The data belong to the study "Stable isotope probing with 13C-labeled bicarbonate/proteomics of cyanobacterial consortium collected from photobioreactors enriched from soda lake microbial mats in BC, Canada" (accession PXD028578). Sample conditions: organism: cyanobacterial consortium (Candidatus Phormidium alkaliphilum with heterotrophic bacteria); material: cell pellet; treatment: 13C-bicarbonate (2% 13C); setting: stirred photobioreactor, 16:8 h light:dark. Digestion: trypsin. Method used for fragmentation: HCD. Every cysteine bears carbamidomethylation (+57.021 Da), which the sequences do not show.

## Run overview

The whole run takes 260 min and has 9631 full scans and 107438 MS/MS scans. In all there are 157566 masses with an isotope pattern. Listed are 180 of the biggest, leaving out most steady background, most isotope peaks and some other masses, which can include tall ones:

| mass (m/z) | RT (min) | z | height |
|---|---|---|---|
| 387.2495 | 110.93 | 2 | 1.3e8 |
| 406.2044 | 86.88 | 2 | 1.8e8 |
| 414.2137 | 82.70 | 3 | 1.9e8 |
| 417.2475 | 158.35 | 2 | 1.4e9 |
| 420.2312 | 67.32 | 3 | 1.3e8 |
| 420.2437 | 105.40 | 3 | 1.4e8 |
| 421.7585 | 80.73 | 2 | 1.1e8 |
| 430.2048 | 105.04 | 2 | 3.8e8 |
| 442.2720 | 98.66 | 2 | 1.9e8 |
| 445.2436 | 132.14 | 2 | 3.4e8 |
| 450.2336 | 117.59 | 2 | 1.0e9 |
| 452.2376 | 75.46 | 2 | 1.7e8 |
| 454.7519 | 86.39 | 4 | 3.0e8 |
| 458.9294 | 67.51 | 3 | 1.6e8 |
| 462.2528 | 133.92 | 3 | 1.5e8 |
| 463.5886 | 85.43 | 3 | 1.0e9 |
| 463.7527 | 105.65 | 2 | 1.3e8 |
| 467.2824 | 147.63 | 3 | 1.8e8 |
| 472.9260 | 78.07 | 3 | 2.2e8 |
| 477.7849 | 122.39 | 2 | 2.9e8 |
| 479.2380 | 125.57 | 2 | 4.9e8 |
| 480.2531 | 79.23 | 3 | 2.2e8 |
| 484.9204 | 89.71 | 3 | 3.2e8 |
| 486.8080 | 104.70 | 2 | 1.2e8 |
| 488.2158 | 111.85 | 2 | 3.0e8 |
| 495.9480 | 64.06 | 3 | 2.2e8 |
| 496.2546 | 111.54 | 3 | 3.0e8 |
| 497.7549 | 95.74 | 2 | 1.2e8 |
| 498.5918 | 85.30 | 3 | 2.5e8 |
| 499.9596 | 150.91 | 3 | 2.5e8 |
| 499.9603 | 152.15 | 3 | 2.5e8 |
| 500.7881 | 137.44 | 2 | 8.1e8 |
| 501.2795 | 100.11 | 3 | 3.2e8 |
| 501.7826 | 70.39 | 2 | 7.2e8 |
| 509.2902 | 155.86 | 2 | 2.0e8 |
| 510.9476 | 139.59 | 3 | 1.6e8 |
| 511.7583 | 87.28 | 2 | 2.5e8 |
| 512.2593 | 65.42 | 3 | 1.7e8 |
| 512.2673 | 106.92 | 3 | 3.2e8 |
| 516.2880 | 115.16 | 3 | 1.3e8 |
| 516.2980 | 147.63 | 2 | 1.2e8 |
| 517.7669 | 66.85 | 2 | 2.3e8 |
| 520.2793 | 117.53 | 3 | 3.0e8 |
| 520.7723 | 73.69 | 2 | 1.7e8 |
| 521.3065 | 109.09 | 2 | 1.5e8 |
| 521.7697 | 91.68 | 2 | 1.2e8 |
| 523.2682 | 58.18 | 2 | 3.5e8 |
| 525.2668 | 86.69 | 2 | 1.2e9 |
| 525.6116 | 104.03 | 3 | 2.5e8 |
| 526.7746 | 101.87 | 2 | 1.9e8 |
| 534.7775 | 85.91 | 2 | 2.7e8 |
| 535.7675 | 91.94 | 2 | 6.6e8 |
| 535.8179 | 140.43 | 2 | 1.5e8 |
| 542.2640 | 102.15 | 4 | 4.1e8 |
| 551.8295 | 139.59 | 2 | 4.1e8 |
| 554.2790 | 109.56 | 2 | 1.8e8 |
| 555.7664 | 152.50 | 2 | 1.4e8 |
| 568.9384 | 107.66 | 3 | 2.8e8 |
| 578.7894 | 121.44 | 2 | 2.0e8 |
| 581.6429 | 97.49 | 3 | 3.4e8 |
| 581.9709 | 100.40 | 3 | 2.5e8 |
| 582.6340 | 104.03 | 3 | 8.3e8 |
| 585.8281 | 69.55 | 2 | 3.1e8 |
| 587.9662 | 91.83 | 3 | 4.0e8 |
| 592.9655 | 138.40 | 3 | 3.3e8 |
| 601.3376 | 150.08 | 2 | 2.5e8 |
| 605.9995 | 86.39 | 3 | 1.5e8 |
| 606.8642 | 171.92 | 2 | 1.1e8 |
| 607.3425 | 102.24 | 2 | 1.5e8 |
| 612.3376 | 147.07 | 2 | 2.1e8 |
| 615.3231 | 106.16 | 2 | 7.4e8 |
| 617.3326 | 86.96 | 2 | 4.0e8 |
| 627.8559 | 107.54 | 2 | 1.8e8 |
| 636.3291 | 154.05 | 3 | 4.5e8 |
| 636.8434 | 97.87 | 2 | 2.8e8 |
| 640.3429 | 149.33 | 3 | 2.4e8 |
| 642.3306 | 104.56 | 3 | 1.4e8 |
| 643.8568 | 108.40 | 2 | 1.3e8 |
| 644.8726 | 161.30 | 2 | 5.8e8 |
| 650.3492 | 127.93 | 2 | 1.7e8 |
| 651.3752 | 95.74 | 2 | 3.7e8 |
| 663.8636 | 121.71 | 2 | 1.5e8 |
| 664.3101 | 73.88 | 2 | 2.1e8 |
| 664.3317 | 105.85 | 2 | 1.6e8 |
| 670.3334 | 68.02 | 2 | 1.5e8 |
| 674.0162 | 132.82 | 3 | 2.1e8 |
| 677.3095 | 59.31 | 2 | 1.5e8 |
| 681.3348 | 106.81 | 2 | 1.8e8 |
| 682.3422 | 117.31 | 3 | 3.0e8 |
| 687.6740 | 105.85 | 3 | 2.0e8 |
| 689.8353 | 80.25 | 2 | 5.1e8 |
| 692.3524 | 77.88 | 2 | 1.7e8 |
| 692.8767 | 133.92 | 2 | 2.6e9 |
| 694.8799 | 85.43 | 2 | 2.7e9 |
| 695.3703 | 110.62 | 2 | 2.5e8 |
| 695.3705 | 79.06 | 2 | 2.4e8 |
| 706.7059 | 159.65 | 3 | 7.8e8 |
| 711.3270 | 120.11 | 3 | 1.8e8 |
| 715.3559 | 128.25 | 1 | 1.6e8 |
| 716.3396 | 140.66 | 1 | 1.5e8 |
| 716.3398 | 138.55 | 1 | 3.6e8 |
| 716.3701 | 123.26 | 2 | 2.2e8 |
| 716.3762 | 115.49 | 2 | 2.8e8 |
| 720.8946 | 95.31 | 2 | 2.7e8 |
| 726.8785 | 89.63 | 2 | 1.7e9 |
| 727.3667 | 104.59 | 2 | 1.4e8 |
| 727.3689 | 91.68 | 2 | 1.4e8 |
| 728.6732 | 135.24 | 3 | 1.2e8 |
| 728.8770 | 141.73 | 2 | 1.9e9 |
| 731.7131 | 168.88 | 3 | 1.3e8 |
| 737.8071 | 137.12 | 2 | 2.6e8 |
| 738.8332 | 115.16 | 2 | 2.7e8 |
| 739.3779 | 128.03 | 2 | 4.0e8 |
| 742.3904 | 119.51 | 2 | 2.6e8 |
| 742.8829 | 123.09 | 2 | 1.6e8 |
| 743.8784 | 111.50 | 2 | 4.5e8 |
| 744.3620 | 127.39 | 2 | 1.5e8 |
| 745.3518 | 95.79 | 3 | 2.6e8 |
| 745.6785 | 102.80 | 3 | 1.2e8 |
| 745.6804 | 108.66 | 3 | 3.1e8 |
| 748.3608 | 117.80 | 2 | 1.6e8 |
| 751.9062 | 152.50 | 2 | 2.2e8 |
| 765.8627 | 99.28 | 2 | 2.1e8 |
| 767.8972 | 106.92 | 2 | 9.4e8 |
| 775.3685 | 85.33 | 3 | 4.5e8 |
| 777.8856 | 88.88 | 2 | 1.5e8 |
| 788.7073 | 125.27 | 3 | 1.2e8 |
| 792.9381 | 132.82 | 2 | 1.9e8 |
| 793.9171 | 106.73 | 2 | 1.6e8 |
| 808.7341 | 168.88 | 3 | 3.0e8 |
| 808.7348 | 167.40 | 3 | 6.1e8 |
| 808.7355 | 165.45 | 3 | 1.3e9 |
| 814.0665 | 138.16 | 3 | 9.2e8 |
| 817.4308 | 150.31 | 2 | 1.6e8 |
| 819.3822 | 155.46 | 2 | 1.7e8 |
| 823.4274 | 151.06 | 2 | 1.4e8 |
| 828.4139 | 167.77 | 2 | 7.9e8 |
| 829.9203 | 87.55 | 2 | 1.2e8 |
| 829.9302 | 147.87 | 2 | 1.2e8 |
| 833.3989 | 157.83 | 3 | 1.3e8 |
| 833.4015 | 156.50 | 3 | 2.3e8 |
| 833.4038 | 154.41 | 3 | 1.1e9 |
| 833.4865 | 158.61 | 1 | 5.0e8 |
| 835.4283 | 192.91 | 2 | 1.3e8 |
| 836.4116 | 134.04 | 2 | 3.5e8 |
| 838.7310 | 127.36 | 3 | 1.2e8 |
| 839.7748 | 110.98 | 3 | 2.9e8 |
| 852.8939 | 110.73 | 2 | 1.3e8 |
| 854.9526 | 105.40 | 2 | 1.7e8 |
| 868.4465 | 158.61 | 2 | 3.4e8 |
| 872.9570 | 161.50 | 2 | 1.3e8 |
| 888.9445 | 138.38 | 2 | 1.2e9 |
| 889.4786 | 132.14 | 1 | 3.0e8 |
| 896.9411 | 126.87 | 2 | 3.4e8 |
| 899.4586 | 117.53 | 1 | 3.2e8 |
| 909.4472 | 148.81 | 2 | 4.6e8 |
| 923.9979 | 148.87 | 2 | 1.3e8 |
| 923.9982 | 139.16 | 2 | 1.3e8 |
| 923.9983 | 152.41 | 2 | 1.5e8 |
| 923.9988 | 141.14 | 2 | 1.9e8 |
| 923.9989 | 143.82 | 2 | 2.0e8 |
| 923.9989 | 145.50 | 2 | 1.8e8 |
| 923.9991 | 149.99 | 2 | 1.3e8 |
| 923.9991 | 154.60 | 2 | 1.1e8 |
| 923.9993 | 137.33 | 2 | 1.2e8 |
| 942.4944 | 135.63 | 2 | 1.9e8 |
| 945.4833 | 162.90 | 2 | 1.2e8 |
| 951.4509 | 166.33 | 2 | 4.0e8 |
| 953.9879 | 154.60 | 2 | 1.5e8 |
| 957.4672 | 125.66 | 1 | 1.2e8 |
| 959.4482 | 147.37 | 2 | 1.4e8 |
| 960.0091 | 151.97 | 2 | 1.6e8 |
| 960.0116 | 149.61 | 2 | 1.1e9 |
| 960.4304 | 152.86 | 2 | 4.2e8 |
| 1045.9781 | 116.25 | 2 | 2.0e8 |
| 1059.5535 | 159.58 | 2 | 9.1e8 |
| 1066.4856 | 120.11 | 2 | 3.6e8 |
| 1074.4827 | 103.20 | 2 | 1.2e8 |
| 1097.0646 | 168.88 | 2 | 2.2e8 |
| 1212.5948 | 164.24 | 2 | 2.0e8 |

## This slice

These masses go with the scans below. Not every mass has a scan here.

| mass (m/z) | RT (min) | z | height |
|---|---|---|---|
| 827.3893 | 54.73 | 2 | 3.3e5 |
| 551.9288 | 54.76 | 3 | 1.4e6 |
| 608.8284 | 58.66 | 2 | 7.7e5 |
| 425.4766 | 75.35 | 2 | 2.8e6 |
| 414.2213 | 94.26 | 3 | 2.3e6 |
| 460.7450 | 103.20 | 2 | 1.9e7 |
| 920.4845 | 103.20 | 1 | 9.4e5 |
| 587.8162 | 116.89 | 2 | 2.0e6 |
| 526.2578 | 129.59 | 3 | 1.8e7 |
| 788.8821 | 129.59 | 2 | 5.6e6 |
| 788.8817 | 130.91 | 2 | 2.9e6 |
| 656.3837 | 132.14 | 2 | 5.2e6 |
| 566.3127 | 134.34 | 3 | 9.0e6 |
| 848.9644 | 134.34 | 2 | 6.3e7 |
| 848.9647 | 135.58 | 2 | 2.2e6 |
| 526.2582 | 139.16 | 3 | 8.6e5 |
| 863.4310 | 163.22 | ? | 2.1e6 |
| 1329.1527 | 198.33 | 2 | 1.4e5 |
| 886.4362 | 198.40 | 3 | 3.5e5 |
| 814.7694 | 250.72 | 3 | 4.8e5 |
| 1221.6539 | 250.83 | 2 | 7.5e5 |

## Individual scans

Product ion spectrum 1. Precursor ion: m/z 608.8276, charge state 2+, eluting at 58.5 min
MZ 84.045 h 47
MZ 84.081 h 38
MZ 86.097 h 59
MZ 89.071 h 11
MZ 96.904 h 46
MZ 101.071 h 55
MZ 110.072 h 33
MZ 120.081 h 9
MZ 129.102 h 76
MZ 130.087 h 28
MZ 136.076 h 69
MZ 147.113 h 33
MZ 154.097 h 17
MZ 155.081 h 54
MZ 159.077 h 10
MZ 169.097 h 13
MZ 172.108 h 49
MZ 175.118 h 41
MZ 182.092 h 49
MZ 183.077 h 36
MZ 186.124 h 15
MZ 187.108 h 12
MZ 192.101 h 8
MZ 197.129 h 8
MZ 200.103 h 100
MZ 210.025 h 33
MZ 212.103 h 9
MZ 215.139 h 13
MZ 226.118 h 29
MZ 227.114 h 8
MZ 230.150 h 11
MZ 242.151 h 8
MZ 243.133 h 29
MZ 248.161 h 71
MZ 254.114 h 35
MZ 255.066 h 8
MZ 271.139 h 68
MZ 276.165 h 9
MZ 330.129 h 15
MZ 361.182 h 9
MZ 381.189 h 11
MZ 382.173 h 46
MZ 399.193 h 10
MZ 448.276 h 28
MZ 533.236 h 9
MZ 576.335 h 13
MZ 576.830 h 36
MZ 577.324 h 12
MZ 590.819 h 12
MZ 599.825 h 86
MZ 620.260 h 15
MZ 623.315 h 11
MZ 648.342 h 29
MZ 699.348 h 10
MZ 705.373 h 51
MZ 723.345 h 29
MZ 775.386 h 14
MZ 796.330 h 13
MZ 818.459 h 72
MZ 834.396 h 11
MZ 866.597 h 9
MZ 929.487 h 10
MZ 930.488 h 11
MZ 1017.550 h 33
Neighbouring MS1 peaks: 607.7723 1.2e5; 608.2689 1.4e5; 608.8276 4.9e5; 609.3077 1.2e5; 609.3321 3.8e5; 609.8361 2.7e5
Peaks accounted for: {"147.113": "y1", "248.161": "y2", "448.276": "y4", "576.335": "y5", "705.373": "y6", "818.459": "y7", "1017.550": "y9", "200.103": "b2", "271.139": "b3", "399.193": "b4", "129.102": "y1-18", "130.087": "y1-17", "230.150": "y2-18", "929.487": "y8-17", "182.092": "b2-18", "183.077": "b2-17", "254.114": "b3-17", "381.189": "b4-18", "382.173": "b4-17", "623.315": "b6-18", "101.071": "a1", "172.108": "a2", "599.825": "precursor-18^2", "215.139": "internal LE-28", "242.151": "internal QL", "243.133": "internal LE", "84.045": "imm. E-18", "84.081": "imm. K-17", "86.097": "imm. L/I", "930.488": "y8-17+i"}
Candidate peptides:
  QAAQLEQTVTK (very strong)

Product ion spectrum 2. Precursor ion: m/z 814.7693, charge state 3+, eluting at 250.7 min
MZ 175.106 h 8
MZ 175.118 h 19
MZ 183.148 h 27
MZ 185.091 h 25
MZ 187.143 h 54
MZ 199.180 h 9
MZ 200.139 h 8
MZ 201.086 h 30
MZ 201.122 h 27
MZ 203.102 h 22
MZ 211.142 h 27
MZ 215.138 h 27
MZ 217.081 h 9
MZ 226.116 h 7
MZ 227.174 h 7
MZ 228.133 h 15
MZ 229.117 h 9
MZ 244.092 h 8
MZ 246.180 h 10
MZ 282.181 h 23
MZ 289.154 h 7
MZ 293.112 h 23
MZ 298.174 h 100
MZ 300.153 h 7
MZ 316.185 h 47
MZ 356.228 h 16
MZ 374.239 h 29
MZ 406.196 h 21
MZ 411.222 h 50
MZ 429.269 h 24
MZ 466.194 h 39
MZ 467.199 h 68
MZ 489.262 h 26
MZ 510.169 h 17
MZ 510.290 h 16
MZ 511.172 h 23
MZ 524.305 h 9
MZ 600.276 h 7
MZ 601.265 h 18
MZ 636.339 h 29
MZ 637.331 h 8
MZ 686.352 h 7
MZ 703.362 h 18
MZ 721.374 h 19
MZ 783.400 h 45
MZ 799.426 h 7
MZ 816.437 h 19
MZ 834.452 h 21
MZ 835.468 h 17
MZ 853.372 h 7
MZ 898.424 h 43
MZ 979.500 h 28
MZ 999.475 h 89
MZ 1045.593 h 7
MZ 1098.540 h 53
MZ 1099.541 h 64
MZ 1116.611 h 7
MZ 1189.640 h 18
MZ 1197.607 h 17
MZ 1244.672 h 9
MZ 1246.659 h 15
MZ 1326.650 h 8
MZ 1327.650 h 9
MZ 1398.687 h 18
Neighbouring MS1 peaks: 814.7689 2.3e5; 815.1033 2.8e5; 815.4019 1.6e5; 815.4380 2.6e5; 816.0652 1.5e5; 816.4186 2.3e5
Peaks accounted for: {"246.180": "y2", "374.239": "y3", "489.262": "y4", "783.400": "y6", "898.424": "y7", "999.475": "y8", "1098.540": "y9", "1197.607": "y10", "1326.650": "y11", "203.102": "b2", "316.185": "b3", "429.269": "b4", "721.374": "b6", "834.452": "b7", "1244.672": "b11", "356.228": "y3-18", "185.091": "b2-18", "298.174": "b3-18", "703.362": "b6-18", "175.106": "a2", "183.148": "internal LP-28", "187.143": "internal TL-28", "199.180": "internal LI-28", "200.139": "internal QV-28", "201.086": "internal AE", "201.122": "internal VT", "211.142": "internal LP", "215.138": "internal TL", "217.081": "internal TD", "227.174": "internal LI", "228.133": "internal QV", "229.117": "internal EV", "244.092": "internal DQ", "282.181": "internal PLA", "293.112": "internal YE", "300.153": "internal AEV", "406.196": "internal IYE", "411.222": "internal PLAE", "510.290": "internal PLAEV", "1099.541": "y9+i", "1327.650": "y11+i"}
Candidate peptides:
  TTLIYELPLAEVVTDFFDQVK selected as M+1 (very strong)

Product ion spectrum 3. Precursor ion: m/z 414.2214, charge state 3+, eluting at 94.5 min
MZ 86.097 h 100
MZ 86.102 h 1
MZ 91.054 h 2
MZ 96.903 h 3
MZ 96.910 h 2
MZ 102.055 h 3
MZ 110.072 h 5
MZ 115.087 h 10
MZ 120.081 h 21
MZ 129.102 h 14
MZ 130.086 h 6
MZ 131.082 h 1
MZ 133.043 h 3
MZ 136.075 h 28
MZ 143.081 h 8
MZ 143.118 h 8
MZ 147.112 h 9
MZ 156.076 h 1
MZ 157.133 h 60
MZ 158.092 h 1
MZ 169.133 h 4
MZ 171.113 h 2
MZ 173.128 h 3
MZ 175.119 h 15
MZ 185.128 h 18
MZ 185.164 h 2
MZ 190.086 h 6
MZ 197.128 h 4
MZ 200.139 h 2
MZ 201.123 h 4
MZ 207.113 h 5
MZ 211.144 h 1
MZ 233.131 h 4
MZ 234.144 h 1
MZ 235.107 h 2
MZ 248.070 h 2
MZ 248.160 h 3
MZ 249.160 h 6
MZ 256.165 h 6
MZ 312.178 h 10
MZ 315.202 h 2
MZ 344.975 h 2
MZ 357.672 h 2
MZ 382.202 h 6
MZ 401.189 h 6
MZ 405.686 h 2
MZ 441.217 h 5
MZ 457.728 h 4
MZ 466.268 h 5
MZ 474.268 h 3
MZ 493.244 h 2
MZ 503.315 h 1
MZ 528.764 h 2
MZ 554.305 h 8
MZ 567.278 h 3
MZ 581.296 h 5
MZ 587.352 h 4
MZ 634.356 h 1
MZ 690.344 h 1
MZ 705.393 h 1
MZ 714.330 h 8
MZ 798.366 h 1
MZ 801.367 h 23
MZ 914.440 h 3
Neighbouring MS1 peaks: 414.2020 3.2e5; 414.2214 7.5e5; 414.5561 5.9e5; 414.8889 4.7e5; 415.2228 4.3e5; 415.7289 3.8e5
Peaks accounted for: {"175.119": "y1", "312.178": "y2", "441.217": "y3", "554.305": "y4", "714.330": "y5", "357.672": "y5^2", "801.367": "y6", "401.189": "y6^2", "914.440": "y7", "457.728": "y7^2", "493.244": "y8^2", "528.764": "y9^2", "185.128": "b2", "256.165": "b3", "158.092": "y1-17", "157.133": "a2", "115.087": "internal AA-28", "143.081": "internal AA", "173.128": "internal LS-28", "201.123": "internal LS", "248.070": "internal SC", "86.097": "imm. L/I", "102.055": "imm. E", "110.072": "imm. H", "133.043": "imm. C(cam)"}
Candidate peptides:
  ALAALSCLEHR (very strong)

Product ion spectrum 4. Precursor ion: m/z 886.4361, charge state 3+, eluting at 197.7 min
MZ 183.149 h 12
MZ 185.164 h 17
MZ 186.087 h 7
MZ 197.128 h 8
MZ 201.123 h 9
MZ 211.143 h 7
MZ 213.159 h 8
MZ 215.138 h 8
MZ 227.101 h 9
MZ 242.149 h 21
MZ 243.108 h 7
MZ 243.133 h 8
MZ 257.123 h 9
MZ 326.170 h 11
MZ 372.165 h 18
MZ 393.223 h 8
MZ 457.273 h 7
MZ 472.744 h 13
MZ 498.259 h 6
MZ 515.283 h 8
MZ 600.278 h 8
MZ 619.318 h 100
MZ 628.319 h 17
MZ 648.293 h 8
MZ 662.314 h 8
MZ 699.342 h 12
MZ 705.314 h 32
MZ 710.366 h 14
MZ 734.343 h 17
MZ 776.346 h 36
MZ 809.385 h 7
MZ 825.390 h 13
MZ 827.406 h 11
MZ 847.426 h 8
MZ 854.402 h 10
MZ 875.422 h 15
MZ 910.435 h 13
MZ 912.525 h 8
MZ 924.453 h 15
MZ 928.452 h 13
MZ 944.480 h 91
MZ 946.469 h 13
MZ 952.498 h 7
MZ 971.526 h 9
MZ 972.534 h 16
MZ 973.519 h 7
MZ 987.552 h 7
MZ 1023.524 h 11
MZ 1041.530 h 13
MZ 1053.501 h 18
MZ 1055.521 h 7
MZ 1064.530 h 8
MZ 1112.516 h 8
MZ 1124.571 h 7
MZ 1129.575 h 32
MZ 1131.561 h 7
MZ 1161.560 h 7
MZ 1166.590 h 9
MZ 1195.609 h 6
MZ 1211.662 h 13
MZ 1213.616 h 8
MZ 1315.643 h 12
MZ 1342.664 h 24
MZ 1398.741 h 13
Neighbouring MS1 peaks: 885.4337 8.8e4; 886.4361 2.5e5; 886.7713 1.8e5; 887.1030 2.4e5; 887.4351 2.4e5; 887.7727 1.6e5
Peaks accounted for: {"393.223": "y3", "619.318": "y5", "734.343": "y6", "847.426": "y7", "944.480": "y8", "472.744": "y8^2", "1315.643": "y11", "372.165": "b3", "600.278": "b5", "699.342": "b6", "827.406": "b7", "928.452": "b8", "1041.530": "b9", "1213.616": "b11", "1342.664": "b12", "1055.521": "y9-17", "809.385": "b7-18", "910.435": "b8-18", "1023.524": "b9-18", "1124.571": "b10-18", "1195.609": "b11-18", "183.149": "internal PL-28", "186.087": "internal GQ", "197.128": "internal TI-18", "211.143": "internal PL", "215.138": "internal TI", "227.101": "internal PE", "326.170": "internal PLD"}
Candidate peptides:
  AYHLDVQTITAEWGQPLDPEAFR (very strong)

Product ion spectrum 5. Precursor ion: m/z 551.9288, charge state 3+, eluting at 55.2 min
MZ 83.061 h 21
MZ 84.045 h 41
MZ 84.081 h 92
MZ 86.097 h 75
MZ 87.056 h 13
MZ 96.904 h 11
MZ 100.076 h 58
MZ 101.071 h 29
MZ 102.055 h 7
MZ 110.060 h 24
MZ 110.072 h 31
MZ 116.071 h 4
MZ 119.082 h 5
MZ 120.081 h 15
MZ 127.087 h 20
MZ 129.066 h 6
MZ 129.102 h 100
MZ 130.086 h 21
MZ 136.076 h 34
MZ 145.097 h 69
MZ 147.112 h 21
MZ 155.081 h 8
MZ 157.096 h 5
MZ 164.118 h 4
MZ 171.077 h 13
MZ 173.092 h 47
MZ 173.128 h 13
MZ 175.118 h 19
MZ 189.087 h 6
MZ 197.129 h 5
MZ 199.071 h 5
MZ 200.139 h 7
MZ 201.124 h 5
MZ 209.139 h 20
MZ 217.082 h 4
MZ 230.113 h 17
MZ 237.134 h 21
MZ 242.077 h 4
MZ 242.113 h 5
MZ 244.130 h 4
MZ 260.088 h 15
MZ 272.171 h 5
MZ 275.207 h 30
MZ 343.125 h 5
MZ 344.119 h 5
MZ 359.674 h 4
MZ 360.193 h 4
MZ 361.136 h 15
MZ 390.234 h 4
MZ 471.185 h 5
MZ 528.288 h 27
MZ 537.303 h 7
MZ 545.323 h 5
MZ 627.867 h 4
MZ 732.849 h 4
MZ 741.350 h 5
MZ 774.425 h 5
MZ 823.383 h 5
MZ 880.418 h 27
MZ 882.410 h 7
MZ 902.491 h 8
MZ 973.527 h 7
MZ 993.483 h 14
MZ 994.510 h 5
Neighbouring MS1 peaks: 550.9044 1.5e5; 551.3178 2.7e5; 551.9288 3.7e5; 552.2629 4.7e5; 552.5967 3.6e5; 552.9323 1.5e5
Peaks accounted for: {"147.112": "y1", "275.207": "y2", "390.234": "y3", "537.303": "y4", "823.383": "y7", "880.418": "y8", "741.350": "y14^2", "173.092": "b2", "129.102": "y1-18", "130.086": "y1-17", "155.081": "b2-18", "242.113": "b3-18", "145.097": "a2", "242.077": "internal SGD-18", "260.088": "internal SGD", "344.119": "internal GGND", "361.136": "internal TSGD", "84.045": "imm. Q-17", "84.081": "imm. K-17", "86.097": "imm. L/I", "87.056": "imm. N", "101.071": "imm. Q", "120.081": "imm. F"}
Candidate peptides:
  ATSGDTQLGGNDFDKK (very strong)

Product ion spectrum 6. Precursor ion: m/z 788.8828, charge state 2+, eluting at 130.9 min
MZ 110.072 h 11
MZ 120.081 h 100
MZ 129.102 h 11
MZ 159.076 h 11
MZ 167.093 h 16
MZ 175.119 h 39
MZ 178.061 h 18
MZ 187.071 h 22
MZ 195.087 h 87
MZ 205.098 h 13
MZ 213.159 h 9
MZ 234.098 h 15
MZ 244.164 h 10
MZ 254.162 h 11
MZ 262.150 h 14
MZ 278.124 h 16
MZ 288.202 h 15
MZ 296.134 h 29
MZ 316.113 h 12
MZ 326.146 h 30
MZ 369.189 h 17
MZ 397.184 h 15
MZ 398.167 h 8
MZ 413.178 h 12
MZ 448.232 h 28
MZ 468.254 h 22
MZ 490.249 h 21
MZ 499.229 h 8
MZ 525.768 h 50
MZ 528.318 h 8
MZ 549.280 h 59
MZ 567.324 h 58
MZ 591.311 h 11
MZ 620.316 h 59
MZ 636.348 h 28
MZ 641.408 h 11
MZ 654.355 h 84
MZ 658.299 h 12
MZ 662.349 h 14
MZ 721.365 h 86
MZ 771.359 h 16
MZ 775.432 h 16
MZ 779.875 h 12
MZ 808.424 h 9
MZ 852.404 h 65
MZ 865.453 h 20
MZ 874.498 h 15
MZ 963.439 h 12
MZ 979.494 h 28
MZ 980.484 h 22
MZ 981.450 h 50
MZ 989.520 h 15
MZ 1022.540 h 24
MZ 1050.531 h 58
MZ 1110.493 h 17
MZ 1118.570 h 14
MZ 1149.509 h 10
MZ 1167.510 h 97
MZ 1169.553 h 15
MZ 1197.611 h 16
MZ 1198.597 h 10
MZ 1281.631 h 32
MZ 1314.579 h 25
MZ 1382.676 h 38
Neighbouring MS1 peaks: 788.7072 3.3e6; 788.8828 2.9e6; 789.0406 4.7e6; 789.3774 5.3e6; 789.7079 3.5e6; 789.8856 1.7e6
Peaks accounted for: {"175.119": "y1", "262.150": "y2", "591.311": "y5", "662.349": "y6", "775.432": "y7", "874.498": "y8", "989.520": "y9", "1118.570": "y10", "1281.631": "y11", "1382.676": "y12", "195.087": "b2", "296.134": "b3", "278.124": "b3-18", "167.093": "a2", "779.875": "precursor-18^2", "110.072": "imm. H"}
Candidate peptides:
  GHTYEDVLASIESR (very strong)
Probable co-eluting peptide: RPDVVSPGGNAFGEEMTATCLR [z=3] - b2 254.162, y2 288.202, b3 369.189, y3 448.232, b4 468.254, y4 549.280, b5 567.324, y5 620.316, b6 654.355, y6 721.365, b8 808.424, y7 852.404, b9 865.453, b10 979.494, y8 981.450, b11 1050.531, y9 1110.493, y10 1167.510, y11 1314.579

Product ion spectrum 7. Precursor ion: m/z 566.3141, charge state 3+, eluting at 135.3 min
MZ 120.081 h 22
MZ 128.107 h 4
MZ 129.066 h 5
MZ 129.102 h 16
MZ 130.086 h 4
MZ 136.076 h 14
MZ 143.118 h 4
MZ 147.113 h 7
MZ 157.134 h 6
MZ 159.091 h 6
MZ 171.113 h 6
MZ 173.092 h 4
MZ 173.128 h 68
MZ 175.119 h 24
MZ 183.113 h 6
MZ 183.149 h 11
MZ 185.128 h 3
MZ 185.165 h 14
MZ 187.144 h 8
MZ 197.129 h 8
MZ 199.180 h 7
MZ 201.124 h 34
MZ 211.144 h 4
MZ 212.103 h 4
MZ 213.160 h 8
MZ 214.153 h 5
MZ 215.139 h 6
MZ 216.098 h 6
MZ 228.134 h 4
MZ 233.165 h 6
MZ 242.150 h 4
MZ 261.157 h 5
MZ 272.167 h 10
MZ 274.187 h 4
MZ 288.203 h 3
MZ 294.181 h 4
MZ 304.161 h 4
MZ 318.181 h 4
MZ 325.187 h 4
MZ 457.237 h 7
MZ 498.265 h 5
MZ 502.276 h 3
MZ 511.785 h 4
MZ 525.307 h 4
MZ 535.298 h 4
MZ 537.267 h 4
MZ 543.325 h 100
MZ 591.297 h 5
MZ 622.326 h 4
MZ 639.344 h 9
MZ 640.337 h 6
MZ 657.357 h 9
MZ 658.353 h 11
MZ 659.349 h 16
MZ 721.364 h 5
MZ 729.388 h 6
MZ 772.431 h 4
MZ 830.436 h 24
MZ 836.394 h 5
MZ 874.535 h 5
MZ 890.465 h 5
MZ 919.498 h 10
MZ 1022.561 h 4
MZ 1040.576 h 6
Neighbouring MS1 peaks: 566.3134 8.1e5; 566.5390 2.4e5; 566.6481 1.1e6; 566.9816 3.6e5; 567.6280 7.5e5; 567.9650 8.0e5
Peaks accounted for: {"175.119": "y1", "288.203": "y2", "543.325": "y5", "272.167": "y5^2", "658.353": "y6", "729.388": "y7", "830.436": "y8", "1040.576": "y10", "201.124": "b2", "657.357": "b7", "511.785": "y10-18^2", "183.113": "b2-18", "525.307": "b6-18", "639.344": "b7-18", "1022.561": "b11-17", "173.128": "a2", "129.066": "internal GA", "143.118": "internal IG-28", "171.113": "internal IG", "173.092": "internal AT", "183.149": "internal PL-28", "185.165": "internal VI-28", "187.144": "internal LT-28", "197.129": "internal LT-18", "211.144": "internal PL", "212.103": "internal NP", "213.160": "internal VI", "215.139": "internal LT", "216.098": "internal TN", "242.150": "internal IGA", "325.187": "internal NPL"}
Candidate peptides:
  TVIGATNPLTADPGTIR (very strong)

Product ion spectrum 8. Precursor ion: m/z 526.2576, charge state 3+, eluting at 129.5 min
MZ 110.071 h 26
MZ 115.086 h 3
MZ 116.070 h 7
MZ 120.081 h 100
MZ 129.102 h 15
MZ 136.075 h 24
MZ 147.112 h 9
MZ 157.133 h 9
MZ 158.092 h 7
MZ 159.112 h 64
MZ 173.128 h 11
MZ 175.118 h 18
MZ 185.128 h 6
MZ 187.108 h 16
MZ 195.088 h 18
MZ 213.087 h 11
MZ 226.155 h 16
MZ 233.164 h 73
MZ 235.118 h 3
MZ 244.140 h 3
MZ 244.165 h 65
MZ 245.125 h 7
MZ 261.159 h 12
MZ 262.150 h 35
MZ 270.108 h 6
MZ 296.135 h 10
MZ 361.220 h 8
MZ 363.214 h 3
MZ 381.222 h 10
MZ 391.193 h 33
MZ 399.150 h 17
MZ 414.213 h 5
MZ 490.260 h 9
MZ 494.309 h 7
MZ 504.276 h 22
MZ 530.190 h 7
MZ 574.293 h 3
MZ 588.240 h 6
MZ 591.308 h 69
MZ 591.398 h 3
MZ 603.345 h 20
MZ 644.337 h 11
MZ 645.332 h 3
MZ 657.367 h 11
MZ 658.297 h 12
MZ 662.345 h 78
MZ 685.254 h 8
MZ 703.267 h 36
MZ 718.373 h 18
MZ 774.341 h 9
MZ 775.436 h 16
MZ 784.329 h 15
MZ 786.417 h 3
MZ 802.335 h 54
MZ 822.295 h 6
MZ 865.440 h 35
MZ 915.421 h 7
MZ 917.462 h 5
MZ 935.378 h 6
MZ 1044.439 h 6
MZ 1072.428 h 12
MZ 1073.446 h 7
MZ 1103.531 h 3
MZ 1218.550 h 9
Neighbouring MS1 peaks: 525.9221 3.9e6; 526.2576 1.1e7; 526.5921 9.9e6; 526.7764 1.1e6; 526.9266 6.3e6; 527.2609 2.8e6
Same neutral mass as scan 6, in a different charge state. Shared peaks include that scan's b2, b3, y1, y2, y5, y6 and y7.
Peaks accounted for: {"175.118": "y1", "262.150": "y2", "391.193": "y3", "504.276": "y4", "591.308": "y5", "662.345": "y6", "775.436": "y7", "195.088": "b2", "296.135": "b3", "588.240": "b5", "703.267": "b6", "802.335": "b7", "915.421": "b8", "158.092": "y1-17", "244.140": "y2-18", "245.125": "y2-17", "644.337": "y6-18", "685.254": "b6-18", "784.329": "b7-18", "774.341": "a7", "157.133": "internal LA-28", "185.128": "internal LA", "110.071": "imm. H", "136.075": "imm. Y"}
Candidate peptides:
  GHTYEDVLASIESR (very strong)
Probable co-eluting peptide: SVFDLESVR [z=2] - b2 187.108, y3 361.220, y4 490.260, y5 603.345, y6 718.373, y7 865.440

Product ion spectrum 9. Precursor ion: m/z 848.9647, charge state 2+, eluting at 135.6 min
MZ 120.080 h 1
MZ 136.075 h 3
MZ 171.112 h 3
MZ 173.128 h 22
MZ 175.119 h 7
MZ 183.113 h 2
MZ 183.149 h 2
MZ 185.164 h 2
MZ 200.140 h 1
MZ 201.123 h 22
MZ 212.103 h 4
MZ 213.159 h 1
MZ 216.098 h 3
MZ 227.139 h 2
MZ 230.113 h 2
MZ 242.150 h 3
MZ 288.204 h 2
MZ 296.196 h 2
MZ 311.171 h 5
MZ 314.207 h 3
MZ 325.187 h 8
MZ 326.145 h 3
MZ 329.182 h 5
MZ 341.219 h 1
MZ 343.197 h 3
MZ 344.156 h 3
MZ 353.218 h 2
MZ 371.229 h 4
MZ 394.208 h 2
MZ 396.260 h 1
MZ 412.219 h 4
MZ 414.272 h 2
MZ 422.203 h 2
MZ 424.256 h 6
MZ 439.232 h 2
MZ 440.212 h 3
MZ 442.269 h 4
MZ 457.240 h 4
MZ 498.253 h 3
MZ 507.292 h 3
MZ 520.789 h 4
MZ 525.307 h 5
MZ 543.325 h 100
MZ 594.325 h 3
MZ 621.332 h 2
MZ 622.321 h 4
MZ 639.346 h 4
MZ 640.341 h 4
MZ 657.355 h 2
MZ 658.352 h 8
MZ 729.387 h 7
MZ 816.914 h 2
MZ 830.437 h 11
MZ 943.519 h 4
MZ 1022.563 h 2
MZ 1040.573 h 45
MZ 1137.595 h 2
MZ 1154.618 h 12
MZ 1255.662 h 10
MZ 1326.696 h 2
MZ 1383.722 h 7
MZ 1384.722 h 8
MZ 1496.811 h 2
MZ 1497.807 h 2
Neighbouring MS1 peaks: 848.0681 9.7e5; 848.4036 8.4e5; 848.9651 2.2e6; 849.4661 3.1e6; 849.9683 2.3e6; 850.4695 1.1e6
Same neutral mass as scan 7, in a different charge state and at about the same time. Shared peaks include that scan's b2, b7, y1, y2, y6, y7, y8 and y10.
Peaks accounted for: {"175.119": "y1", "288.204": "y2", "658.352": "y6", "729.387": "y7", "830.437": "y8", "943.519": "y9", "1040.573": "y10", "520.789": "y10^2", "1255.662": "y12", "1326.696": "y13", "1383.722": "y14", "1496.811": "y15", "201.123": "b2", "314.207": "b3", "371.229": "b4", "442.269": "b5", "657.355": "b7", "1154.618": "b12", "183.113": "b2-18", "296.196": "b3-18", "353.218": "b4-18", "424.256": "b5-18", "525.307": "b6-18", "639.346": "b7-18", "1022.563": "b11-17", "173.128": "a2", "414.272": "a5", "171.112": "internal IG", "185.164": "internal VI-28", "212.103": "internal NP", "213.159": "internal VI", "216.098": "internal TN", "230.113": "internal GAT", "242.150": "internal IGA", "325.187": "internal NPL", "341.219": "internal VIGA", "343.197": "internal IGAT", "344.156": "internal GATN", "498.253": "internal PLTAD", "1384.722": "y14+i", "1497.807": "y15+i"}
Candidate peptides:
  TVIGATNPLTADPGTIR (very strong)

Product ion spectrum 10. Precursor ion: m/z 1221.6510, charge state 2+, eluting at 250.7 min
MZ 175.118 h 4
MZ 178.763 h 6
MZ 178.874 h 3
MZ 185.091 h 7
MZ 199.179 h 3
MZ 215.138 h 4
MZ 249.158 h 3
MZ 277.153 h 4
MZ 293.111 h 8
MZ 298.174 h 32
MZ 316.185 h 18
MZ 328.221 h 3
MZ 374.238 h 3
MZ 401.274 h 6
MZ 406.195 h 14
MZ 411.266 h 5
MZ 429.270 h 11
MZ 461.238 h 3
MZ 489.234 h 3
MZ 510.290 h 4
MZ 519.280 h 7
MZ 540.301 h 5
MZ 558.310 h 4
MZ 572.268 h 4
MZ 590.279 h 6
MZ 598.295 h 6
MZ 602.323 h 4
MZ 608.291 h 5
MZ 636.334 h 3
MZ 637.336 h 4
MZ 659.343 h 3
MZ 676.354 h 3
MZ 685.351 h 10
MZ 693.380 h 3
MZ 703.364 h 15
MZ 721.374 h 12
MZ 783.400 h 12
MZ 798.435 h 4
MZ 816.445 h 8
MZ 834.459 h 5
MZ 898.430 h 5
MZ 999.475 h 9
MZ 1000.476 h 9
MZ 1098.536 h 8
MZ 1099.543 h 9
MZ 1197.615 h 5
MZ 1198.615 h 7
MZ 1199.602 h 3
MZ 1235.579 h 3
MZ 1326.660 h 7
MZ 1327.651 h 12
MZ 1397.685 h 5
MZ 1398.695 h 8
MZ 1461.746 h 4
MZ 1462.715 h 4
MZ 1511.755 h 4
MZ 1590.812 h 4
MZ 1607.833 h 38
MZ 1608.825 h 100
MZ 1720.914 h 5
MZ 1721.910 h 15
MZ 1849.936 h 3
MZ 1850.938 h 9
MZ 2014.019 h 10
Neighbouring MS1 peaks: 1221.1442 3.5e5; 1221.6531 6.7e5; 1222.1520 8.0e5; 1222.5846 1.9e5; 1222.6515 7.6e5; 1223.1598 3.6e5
Peaks accounted for: {"374.238": "y3", "636.334": "y5", "783.400": "y6", "898.430": "y7", "999.475": "y8", "1098.536": "y9", "1197.615": "y10", "1326.660": "y11", "1397.685": "y12", "1607.833": "y14", "1720.914": "y15", "1849.936": "y16", "316.185": "b3", "429.270": "b4", "721.374": "b6", "834.459": "b7", "1590.812": "y14-17", "185.091": "b2-18", "298.174": "b3-18", "411.266": "b4-18", "703.364": "b6-18", "816.445": "b7-18", "401.274": "a4", "693.380": "a6", "328.221": "internal TLI", "406.195": "internal IYE", "510.290": "internal PLAEV", "519.280": "internal LIYE", "637.336": "y5+i", "1000.476": "y8+i", "1099.543": "y9+i", "1198.615": "y10+i", "1398.695": "y12+i", "1608.825": "y14+i", "1721.910": "y15+i", "1850.938": "y16+i"}
Candidate peptides:
  TTLIYELPLAEVVTDFFDQVK selected as M+1 (very strong)

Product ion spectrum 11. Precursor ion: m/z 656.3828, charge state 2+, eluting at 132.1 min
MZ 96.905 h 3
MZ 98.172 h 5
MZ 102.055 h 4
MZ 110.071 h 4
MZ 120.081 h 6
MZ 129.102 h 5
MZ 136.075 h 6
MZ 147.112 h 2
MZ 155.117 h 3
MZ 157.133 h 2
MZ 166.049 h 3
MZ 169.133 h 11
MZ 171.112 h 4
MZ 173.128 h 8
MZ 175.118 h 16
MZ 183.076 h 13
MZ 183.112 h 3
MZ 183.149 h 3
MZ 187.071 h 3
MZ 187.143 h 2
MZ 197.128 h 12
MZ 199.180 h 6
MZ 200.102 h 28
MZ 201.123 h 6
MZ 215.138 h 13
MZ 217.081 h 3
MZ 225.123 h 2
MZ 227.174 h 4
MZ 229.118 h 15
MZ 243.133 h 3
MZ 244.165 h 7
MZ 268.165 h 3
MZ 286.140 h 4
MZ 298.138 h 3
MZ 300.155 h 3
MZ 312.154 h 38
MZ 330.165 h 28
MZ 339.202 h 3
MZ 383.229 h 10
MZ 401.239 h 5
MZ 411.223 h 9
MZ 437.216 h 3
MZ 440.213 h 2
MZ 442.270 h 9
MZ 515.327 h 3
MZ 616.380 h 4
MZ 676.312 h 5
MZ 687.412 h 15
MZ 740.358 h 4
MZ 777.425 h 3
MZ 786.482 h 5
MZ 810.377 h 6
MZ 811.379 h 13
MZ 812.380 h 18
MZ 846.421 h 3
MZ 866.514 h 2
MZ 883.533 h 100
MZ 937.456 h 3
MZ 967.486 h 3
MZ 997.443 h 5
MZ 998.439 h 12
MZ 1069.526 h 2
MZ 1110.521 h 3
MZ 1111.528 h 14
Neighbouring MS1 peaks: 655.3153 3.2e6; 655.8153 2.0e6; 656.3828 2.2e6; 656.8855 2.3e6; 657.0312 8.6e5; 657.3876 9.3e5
Peaks accounted for: {"175.118": "y1", "515.327": "y4", "616.380": "y5", "687.412": "y6", "786.482": "y7", "883.533": "y8", "442.270": "y8^2", "229.118": "b2", "330.165": "b3", "866.514": "y8-17", "312.154": "b3-18", "411.223": "b4-18", "201.123": "a2", "169.133": "internal VP-28", "171.112": "internal VA", "197.128": "internal VP", "217.081": "internal DT", "268.165": "internal PVA"}
Candidate peptides:
  LDTVPVATVQLR (very strong)

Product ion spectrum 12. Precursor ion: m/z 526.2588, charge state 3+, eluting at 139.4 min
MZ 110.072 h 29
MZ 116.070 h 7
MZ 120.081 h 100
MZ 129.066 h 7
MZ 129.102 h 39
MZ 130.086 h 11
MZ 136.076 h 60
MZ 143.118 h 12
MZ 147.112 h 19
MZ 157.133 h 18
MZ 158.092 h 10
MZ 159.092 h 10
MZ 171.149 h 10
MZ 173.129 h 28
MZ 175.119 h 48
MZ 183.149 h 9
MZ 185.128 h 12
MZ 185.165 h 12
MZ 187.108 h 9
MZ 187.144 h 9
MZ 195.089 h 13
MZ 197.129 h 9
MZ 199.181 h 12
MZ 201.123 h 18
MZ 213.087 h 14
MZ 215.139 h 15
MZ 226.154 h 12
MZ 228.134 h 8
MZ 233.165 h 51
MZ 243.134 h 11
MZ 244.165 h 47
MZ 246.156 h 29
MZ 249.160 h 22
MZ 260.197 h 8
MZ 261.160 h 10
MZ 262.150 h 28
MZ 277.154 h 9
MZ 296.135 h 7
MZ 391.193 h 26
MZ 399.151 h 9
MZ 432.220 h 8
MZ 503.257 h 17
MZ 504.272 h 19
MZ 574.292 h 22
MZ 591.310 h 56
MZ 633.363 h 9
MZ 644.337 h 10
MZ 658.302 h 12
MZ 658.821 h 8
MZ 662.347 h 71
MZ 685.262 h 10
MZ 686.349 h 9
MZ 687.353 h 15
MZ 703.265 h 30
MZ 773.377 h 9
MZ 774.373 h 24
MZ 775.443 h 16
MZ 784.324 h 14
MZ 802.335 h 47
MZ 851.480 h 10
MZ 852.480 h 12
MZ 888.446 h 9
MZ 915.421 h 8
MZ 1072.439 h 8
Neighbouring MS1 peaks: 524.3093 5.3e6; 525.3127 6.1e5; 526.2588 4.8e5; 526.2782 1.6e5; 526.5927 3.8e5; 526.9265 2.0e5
The same neutral mass as scan 6, in a different charge state, but 8 min later. Recurring here: scan 6's b2, b3, y1, y2, y5 and y6.
Peaks accounted for: {"175.119": "y1", "262.150": "y2", "391.193": "y3", "504.272": "y4", "591.310": "y5", "662.347": "y6", "195.089": "b2", "296.135": "b3", "703.265": "b6", "802.335": "b7", "915.421": "b8", "158.092": "y1-17", "644.337": "y6-18", "685.262": "b6-18", "784.324": "b7-18", "157.133": "internal LA-28", "173.129": "internal SI-28", "185.128": "internal LA", "201.123": "internal SI", "215.139": "internal IE-28", "243.134": "internal IE", "110.072": "imm. H", "136.076": "imm. Y"}
Candidate peptides:
  GHTYEDVLASIESR (very strong)

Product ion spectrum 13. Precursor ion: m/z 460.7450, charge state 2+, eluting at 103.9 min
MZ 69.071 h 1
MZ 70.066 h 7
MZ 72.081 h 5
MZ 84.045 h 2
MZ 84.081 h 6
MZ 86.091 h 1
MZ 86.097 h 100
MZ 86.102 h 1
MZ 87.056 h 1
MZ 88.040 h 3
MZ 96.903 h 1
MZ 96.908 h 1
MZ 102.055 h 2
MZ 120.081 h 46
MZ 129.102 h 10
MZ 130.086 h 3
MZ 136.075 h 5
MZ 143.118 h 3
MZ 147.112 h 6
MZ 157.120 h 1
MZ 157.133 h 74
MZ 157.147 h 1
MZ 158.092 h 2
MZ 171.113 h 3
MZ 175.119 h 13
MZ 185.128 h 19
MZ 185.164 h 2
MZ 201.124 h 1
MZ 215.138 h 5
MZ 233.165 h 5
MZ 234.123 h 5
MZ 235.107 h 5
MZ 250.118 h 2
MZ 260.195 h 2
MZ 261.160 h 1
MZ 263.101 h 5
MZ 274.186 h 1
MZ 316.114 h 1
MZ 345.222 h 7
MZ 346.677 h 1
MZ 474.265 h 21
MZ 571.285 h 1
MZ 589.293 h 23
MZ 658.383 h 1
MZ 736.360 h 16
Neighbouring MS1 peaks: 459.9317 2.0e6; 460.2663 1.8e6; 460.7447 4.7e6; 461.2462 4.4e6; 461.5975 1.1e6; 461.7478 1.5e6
Peaks accounted for: {"175.119": "y1", "274.186": "y2", "345.222": "y3", "474.265": "y4", "589.293": "y5", "736.360": "y6", "185.128": "b2", "158.092": "y1-17", "571.285": "y5-18", "157.133": "a2", "143.118": "internal AV-28", "171.113": "internal AV", "233.165": "internal LF-28", "235.107": "internal FD-28", "261.160": "internal LF", "263.101": "internal FD", "316.114": "internal DEA", "72.081": "imm. V", "84.045": "imm. E-18", "86.097": "imm. L/I", "88.040": "imm. D", "102.055": "imm. E", "120.081": "imm. F"}
Candidate peptides:
  ALFDEAVR (very strong)

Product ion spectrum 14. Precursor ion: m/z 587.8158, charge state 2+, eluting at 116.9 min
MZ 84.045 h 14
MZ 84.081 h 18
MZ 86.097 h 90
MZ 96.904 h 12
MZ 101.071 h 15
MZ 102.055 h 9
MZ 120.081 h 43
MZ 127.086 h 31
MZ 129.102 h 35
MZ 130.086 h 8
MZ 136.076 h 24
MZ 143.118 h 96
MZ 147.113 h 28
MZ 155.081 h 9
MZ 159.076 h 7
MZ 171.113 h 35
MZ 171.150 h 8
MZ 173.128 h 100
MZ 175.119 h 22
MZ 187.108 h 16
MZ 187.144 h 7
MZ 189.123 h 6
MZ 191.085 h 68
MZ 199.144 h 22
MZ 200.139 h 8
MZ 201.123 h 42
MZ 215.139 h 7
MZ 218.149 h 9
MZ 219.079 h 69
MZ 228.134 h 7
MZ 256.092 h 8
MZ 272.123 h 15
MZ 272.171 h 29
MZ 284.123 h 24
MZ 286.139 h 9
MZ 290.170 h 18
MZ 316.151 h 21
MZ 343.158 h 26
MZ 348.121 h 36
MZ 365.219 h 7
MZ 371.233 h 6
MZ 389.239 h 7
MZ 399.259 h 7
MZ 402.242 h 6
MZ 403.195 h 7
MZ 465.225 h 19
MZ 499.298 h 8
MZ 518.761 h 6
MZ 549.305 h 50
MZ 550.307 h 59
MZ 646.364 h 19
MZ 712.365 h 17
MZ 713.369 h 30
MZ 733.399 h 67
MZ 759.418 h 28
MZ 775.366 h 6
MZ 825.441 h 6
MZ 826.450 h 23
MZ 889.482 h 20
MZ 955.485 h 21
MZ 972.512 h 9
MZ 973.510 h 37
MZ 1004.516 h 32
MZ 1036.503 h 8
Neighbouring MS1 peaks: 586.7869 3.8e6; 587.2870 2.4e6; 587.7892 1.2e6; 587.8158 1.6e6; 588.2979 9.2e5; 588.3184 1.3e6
Peaks accounted for: {"175.119": "y1", "272.171": "y2", "371.233": "y3", "499.298": "y4", "646.364": "y5", "733.399": "y6", "889.482": "y8", "1004.516": "y9", "171.113": "b2", "286.139": "b3", "343.158": "b4", "143.118": "a2", "272.123": "internal VDG", "84.045": "imm. Q-17", "101.071": "imm. Q", "120.081": "imm. F"}
Candidate peptides:
  AVDGVSFQVPR (very strong)
Probable co-eluting peptide: M[Oxidation]AELYPSFAK [z=2] - y1 147.113, y2 218.149, b2 219.079, b3 348.121, y3 365.219, y5 549.305, y6 712.365

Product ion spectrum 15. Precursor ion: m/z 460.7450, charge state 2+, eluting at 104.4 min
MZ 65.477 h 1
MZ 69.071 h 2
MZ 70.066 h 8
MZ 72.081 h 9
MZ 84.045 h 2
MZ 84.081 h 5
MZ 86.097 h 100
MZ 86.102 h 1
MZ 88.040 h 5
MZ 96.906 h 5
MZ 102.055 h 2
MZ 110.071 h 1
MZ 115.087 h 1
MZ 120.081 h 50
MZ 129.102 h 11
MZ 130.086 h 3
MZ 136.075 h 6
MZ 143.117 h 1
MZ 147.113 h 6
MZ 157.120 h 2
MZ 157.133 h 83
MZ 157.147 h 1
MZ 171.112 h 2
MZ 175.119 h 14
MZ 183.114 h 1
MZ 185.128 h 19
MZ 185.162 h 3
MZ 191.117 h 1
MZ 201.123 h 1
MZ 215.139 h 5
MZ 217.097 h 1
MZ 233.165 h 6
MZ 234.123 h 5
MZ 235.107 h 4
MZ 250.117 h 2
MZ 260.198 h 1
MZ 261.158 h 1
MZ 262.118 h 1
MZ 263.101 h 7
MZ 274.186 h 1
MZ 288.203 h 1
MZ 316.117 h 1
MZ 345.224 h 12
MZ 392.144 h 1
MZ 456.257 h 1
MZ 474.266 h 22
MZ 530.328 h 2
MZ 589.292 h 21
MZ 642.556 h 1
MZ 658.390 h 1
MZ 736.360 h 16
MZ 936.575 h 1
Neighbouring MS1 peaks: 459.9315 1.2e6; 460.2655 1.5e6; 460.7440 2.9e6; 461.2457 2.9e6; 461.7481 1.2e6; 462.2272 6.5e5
Same precursor as scan 13. The peaks in common include that scan's b2, y1, y2, y3, y4, y5 and y6.
Peaks accounted for: {"175.119": "y1", "274.186": "y2", "345.224": "y3", "474.266": "y4", "589.292": "y5", "736.360": "y6", "185.128": "b2", "456.257": "y4-18", "157.133": "a2", "143.117": "internal AV-28", "171.112": "internal AV", "233.165": "internal LF-28", "235.107": "internal FD-28", "261.158": "internal LF", "263.101": "internal FD", "392.144": "internal FDE", "72.081": "imm. V", "84.045": "imm. E-18", "86.097": "imm. L/I", "88.040": "imm. D", "102.055": "imm. E", "120.081": "imm. F"}
Candidate peptides:
  ALFDEAVR (very strong)

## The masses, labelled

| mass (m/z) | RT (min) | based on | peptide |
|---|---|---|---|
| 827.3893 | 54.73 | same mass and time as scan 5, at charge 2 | ATSGDTQLGGNDFDKK |
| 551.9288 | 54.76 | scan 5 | ATSGDTQLGGNDFDKK |
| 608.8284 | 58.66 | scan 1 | QAAQLEQTVTK |
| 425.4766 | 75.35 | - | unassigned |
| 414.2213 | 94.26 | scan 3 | ALAALSCLEHR |
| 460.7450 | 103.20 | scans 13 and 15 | ALFDEAVR |
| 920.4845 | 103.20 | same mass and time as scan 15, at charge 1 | ALFDEAVR |
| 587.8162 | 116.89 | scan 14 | AVDGVSFQVPR |
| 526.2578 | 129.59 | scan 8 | GHTYEDVLASIESR |
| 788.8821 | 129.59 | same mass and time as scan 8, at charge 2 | GHTYEDVLASIESR |
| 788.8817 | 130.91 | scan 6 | GHTYEDVLASIESR |
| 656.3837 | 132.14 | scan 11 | LDTVPVATVQLR |
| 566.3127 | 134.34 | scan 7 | TVIGATNPLTADPGTIR |
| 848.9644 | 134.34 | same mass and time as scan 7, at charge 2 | TVIGATNPLTADPGTIR |
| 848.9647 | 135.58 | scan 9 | TVIGATNPLTADPGTIR |
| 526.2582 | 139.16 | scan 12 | GHTYEDVLASIESR |
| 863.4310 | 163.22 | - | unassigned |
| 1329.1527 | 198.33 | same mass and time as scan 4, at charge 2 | AYHLDVQTITAEWGQPLDPEAFR |
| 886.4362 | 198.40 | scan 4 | AYHLDVQTITAEWGQPLDPEAFR |
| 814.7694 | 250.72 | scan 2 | TTLIYELPLAEVVTDFFDQVK selected as M+1 |
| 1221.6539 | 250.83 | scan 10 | TTLIYELPLAEVVTDFFDQVK selected as M+1 |